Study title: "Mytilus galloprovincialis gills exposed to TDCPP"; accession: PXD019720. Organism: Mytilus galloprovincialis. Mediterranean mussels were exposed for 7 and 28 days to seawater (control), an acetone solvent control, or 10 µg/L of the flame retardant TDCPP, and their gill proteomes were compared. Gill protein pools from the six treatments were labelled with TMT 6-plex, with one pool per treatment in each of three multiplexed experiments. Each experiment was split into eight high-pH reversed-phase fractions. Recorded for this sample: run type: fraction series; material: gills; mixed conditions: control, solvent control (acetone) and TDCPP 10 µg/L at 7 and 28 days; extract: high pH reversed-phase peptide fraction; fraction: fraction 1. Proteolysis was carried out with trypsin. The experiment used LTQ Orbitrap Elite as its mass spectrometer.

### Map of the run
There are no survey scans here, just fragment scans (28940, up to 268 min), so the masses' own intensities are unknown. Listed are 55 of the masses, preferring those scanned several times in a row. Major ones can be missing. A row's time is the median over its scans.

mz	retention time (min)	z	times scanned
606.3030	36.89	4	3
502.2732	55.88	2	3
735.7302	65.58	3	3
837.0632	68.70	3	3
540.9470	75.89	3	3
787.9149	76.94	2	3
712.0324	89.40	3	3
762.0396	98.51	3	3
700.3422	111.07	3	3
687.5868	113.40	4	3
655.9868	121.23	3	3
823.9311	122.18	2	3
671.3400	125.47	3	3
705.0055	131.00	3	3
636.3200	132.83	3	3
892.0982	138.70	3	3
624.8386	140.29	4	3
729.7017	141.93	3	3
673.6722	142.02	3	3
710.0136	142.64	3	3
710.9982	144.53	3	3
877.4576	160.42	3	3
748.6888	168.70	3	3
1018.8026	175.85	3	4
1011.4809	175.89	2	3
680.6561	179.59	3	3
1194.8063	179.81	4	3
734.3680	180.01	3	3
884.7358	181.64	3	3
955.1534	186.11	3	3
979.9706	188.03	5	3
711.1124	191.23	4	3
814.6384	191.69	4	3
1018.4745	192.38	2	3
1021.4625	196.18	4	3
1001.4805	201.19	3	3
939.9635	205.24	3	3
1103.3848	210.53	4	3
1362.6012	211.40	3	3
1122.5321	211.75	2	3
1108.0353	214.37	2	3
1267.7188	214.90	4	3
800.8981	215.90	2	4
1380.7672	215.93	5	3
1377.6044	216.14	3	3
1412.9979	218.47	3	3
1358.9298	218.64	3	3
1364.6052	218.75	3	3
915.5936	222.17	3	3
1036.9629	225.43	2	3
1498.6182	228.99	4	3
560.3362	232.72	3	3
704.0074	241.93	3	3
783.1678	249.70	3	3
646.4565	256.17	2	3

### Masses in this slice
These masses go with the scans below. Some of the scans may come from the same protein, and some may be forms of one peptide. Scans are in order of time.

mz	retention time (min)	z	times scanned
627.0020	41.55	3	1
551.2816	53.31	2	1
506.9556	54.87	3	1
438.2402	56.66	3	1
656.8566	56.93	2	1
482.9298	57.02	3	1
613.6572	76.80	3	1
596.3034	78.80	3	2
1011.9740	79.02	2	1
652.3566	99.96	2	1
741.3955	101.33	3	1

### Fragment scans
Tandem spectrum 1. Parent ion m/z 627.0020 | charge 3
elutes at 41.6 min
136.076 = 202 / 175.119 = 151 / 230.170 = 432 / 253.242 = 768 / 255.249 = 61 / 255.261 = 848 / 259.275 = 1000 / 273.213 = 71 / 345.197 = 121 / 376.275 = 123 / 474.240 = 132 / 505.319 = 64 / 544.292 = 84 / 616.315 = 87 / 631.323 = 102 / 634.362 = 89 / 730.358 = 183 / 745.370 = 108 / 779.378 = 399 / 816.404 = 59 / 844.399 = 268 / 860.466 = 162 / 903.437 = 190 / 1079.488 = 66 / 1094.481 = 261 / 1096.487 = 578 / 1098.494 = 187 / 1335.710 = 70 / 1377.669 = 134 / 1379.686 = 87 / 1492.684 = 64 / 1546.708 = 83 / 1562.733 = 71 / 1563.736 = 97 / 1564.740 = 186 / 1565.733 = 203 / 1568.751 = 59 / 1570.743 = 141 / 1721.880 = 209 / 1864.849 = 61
Shortlist:
#1 (tmt)-DAGASGGTGVSREEK(tmt) [0.90]
Peak assignments: 230.170 intact tag | 345.197 b1 | 376.275 y1 | 505.319 y2 | 544.292 b4 | 631.323 b5 | 634.362 y3 | 745.370 b7 | 860.466 y5-NH3 | 903.437 b9 | 1335.710 y11
Further peaks fit a co-eluting peptide: (tmt)-EDAANNYAR [z=2] - 175.119 y1 | 474.240 b2 | 616.315 b4 | 730.358 b5 | 779.378 y7 | 844.399 b6

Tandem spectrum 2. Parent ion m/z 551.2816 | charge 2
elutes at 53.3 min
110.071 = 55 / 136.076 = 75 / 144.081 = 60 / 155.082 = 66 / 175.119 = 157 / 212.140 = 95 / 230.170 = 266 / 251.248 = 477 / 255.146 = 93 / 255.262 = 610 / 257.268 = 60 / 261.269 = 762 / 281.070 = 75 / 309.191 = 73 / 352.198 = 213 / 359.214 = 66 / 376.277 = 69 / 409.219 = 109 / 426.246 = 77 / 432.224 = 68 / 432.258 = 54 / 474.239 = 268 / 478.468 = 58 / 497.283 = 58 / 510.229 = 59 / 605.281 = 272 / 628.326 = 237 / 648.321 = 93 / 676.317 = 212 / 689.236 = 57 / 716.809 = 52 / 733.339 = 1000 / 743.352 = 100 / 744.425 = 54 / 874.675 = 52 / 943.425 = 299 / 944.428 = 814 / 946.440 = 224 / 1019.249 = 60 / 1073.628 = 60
Shortlist:
#1 (tmt)-EDMAGPPR [0.99]
Peak assignments: 175.119 y1 | 230.170 intact tag | 255.146 y2-NH3 | 352.198 y3-NH3 | 359.214 b1 | 409.219 y4-NH3 | 426.246 y4 | 474.239 b2 | 497.283 y5 | 605.281 b3 | 628.326 y6 | 648.321 a4 | 676.317 b4 | 733.339 b5 | 743.352 y7

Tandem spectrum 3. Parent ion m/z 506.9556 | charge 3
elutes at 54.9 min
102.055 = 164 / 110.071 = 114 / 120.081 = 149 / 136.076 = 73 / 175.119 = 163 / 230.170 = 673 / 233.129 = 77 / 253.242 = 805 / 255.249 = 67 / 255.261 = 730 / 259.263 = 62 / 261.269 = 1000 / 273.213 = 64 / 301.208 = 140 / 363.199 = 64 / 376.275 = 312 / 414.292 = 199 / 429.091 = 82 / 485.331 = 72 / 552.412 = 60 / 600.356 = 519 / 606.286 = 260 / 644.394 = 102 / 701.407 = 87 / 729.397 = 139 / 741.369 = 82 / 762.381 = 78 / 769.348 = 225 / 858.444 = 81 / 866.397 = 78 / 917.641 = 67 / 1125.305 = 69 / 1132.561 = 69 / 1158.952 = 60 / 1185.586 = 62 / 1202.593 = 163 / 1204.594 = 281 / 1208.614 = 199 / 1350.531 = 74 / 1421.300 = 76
Shortlist:
#1 (tmt)-AIADEEERK(tmt) [0.99]
Peak assignments: 102.055 imm. E | 230.170 intact tag | 273.213 a1 | 301.208 b1 | 376.275 y1 | 414.292 b2 | 485.331 b3 | 600.356 b4 | 644.394 y3-NH3 | 701.407 a5 | 729.397 b5 | 858.444 b6

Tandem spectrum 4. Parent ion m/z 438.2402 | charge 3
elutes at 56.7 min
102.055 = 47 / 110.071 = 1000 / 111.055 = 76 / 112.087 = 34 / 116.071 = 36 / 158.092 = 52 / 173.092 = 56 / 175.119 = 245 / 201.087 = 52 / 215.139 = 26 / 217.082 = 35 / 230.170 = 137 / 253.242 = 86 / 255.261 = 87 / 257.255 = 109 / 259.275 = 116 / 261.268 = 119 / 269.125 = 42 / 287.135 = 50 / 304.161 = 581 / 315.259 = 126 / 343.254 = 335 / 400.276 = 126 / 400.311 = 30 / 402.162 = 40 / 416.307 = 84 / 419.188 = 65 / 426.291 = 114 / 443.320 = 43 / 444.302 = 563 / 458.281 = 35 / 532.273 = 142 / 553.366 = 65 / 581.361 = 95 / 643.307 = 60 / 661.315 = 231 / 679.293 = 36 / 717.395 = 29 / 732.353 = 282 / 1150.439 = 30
Shortlist:
#1 (tmt)-LTHAELDER [0.99]
Peak assignments: 102.055 imm. E | 110.071 imm. H | 112.087 imm. R-NH3 | 158.092 y1-NH3 | 173.092 internal AE-CO | 175.119 y1 | 201.087 internal AE | 230.170 intact tag | 287.135 y2-NH3 | 304.161 y2 | 315.259 a1 | 343.254 b1 | 402.162 y3-NH3 | 416.307 a2 | 419.188 y3 | 426.291 b2-H2O | 444.302 b2 | 532.273 y4 | 553.366 a3 | 581.361 b3 | 643.307 y5-H2O | 661.315 y5 | 732.353 y6

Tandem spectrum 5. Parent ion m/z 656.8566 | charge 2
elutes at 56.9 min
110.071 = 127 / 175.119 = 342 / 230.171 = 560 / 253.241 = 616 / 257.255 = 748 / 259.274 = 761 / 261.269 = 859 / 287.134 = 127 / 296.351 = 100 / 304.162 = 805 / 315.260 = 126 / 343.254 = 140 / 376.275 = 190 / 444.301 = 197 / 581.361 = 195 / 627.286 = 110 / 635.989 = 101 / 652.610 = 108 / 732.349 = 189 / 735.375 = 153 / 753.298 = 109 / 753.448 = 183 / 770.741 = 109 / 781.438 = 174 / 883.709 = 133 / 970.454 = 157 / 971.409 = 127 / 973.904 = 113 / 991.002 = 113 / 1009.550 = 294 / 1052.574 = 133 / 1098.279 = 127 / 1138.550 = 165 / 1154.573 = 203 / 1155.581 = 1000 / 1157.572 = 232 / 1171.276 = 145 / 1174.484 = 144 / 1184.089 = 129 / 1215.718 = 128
Same neutral mass as scan 4, in a different charge state and at about the same time. Recurring here: that scan's b1, b2, b3, y1, y2 and y6.
Shortlist:
#1 (tmt)-LTHAELDER [0.99]
Peak assignments: 110.071 imm. H | 175.119 y1 | 230.171 intact tag | 287.134 y2-NH3 | 304.162 y2 | 315.260 a1 | 343.254 b1 | 444.301 b2 | 581.361 b3 | 732.349 y6 | 753.448 a5 | 781.438 b5 | 970.454 y8 | 1009.550 b7

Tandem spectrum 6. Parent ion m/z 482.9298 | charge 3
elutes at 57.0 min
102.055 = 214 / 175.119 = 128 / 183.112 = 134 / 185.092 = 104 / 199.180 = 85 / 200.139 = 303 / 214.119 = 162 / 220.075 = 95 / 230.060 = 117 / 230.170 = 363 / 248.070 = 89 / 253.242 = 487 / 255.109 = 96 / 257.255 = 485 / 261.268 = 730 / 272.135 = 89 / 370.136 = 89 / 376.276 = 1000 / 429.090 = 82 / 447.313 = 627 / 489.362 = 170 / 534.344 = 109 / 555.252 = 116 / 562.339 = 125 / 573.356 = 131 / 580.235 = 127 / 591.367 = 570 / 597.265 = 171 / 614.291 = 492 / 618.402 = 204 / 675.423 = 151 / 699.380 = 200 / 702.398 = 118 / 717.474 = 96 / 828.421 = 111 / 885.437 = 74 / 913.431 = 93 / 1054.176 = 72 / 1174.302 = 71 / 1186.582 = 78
Shortlist:
#1 NLDRDIEGSAK(tmt) [0.99]
Peak assignments: 102.055 imm. E | 200.139 a2 | 230.170 intact tag | 272.135 internal DR | 376.276 y1 | 447.313 y2 | 534.344 y3 | 573.356 y4-H2O | 591.367 y4 | 597.265 b5-NH3 | 614.291 b5 | 702.398 y5-H2O | 885.437 a8 | 913.431 b8

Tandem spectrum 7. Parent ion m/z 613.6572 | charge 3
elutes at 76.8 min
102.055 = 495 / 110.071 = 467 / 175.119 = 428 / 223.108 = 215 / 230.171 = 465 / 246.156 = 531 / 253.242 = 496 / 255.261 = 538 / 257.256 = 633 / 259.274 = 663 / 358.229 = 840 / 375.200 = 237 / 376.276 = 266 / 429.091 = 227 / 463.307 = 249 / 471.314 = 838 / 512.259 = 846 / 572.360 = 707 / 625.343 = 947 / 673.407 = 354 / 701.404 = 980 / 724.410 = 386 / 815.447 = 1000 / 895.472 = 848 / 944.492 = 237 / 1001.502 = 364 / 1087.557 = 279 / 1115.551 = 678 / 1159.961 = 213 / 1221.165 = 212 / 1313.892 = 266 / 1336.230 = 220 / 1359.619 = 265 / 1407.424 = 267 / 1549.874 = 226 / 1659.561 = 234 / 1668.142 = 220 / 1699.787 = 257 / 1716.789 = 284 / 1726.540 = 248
Shortlist:
#1 (tmt)-QLTENEGNVLHEAR [0.99]
Peak assignments: 102.055 imm. E | 110.071 imm. H | 175.119 y1 | 230.171 intact tag | 246.156 y2 | 358.229 b1 | 375.200 y3 | 471.314 b2 | 512.259 y4 | 572.360 b3 | 625.343 y5 | 673.407 a4 | 701.404 b4 | 724.410 y6 | 815.447 b5 | 895.472 y8 | 944.492 b6 | 1001.502 b7 | 1087.557 a8 | 1115.551 b8

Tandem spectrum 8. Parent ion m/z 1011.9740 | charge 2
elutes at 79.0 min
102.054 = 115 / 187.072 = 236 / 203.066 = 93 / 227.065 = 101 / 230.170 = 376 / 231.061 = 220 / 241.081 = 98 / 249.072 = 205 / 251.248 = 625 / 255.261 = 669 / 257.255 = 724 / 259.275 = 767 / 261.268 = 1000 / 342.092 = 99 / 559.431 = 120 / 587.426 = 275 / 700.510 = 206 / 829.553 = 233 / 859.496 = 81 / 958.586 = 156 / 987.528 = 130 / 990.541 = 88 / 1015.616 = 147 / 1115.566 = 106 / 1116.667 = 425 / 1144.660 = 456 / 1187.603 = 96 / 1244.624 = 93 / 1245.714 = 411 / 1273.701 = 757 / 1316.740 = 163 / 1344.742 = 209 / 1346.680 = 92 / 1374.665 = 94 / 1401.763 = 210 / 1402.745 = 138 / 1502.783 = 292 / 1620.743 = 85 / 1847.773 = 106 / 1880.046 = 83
Shortlist:
#1 (tmt)-K(tmt)LEEGEEAGEEDDD [0.99]
Peak assignments: 102.054 imm. E | 230.170 intact tag | 231.061 y2-H2O | 249.072 y2 | 559.431 a1 | 587.426 b1 | 700.510 b2 | 829.553 b3 | 958.586 b4 | 1015.616 b5 | 1116.667 a6 | 1144.660 b6 | 1245.714 a7 | 1273.701 b7 | 1316.740 a8 | 1344.742 b8 | 1401.763 b9

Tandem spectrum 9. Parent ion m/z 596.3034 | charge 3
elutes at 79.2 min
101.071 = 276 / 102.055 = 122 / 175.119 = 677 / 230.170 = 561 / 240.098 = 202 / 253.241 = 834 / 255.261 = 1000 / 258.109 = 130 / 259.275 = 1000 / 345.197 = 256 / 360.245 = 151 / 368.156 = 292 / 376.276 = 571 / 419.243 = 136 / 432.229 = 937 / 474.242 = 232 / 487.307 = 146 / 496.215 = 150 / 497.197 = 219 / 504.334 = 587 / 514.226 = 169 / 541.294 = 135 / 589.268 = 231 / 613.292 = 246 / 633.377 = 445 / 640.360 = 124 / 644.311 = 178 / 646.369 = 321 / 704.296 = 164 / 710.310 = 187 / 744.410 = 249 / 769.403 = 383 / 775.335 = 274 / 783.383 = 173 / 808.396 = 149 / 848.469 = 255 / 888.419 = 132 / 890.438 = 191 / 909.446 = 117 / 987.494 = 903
Shortlist:
#1 (tmt)-SDPDRPEDQVLMR [0.99]
Peak assignments: 101.071 imm. Q | 102.055 imm. E | 175.119 y1 | 230.170 intact tag | 419.243 y3 | 432.229 b2 | 644.311 b4 | 646.369 y5 | 710.310 internal PDRPED | 783.383 b5-NH3 | 890.438 y7 | 987.494 y8

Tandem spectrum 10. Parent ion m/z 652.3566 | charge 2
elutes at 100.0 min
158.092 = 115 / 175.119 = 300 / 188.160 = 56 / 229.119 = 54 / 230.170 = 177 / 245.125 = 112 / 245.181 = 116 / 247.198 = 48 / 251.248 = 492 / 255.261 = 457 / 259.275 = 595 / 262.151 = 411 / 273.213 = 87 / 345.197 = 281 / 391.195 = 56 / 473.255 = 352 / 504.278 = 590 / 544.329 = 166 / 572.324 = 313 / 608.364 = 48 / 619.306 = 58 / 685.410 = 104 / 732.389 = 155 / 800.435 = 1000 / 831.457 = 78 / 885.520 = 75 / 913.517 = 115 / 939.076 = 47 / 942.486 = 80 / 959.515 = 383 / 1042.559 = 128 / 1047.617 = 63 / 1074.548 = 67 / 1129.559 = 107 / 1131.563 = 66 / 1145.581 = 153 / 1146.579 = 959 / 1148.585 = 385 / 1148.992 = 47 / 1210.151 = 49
Shortlist:
#1 (tmt)-DQVIDLESR [0.99]
Peak assignments: 158.092 y1-NH3 | 175.119 y1 | 229.119 internal ID | 230.170 intact tag | 245.125 y2-NH3 | 262.151 y2 | 345.197 b1 | 391.195 y3 | 473.255 b2 | 504.278 y4 | 544.329 a3 | 572.324 b3 | 619.306 y5 | 685.410 b4 | 732.389 y6 | 800.435 b5 | 831.457 y7 | 885.520 a6 | 913.517 b6 | 942.486 y8-NH3 | 959.515 y8 | 1042.559 b7

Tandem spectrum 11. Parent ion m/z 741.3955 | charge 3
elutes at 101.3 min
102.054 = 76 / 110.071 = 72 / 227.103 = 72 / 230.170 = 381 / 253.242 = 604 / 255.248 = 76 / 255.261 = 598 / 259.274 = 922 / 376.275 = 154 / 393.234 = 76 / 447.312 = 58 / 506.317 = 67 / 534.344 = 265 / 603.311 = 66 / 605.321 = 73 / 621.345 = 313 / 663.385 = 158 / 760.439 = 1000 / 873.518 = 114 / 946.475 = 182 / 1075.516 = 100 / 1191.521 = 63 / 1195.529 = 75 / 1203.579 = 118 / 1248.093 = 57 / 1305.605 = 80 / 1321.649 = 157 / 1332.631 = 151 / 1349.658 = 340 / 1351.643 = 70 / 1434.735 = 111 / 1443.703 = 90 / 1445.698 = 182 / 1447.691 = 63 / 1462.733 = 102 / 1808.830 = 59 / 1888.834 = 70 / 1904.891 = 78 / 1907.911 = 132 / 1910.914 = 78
Shortlist:
#1 (tmt)-YLDGREEQEIPESAK(tmt) [0.99]
Peak assignments: 102.054 imm. E | 227.103 internal PE | 230.170 intact tag | 376.275 y1 | 393.234 b1 | 447.312 y2 | 506.317 b2 | 534.344 y3 | 621.345 b3 | 663.385 y4 | 760.439 y5 | 873.518 y6 | 946.475 b6-NH3 | 1075.516 b7-NH3 | 1203.579 b8-NH3 | 1321.649 a9 | 1332.631 b9-NH3 | 1349.658 b9 | 1434.735 a10 | 1445.698 b10-NH3 | 1462.733 b10

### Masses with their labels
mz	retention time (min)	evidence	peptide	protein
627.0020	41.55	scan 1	(tmt)-DAGASGGTGVSREEK(tmt)	Dynein heavy chain, axonemal (A0A8B6DPS1)
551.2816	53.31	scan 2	(tmt)-EDMAGPPR	Dynein heavy chain, axonemal (A0A8B6DPS1)
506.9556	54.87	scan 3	(tmt)-AIADEEERK(tmt)	Dynein heavy chain, axonemal (A0A8B6DPS1)
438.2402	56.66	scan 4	(tmt)-LTHAELDER	Heterogeneous nuclear ribonucleoprotein R (A0A8B6EPK5)
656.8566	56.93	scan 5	(tmt)-LTHAELDER	Heterogeneous nuclear ribonucleoprotein R (A0A8B6EPK5)
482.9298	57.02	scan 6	NLDRDIEGSAK(tmt)	Dynein heavy chain, axonemal (A0A8B6DPS1)
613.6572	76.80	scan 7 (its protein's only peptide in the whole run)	(tmt)-QLTENEGNVLHEAR	VWFD domain-containing protein (A0A8B6DL53) (rests on one peptide)
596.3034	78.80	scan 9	(tmt)-SDPDRPEDQVLMR	Dynein heavy chain, axonemal (A0A8B6DPS1)
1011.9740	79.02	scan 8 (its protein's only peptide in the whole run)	(tmt)-K(tmt)LEEGEEAGEEDDD	Acidic leucine-rich nuclear phosphoprotein 32 family member A/C/D (A0A8B6EAG8) (rests on one peptide)
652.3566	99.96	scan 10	(tmt)-DQVIDLESR	Dynein heavy chain, axonemal (A0A8B6DPS1)
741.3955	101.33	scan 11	(tmt)-YLDGREEQEIPESAK(tmt)	Dynein heavy chain, axonemal (A0A8B6DPS1)

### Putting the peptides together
- Scans 1, 2, 3, 6, 9, 10 and 11: 7 peptides of Dynein heavy chain, axonemal (MGAL_10B063050, A0A8B6DPS1). These scans cover residues 685-699, 771-779, 2037-2049, 3098-3106, 3788-3798, 4182-4196 and 4364-4371 of its 4464 residues.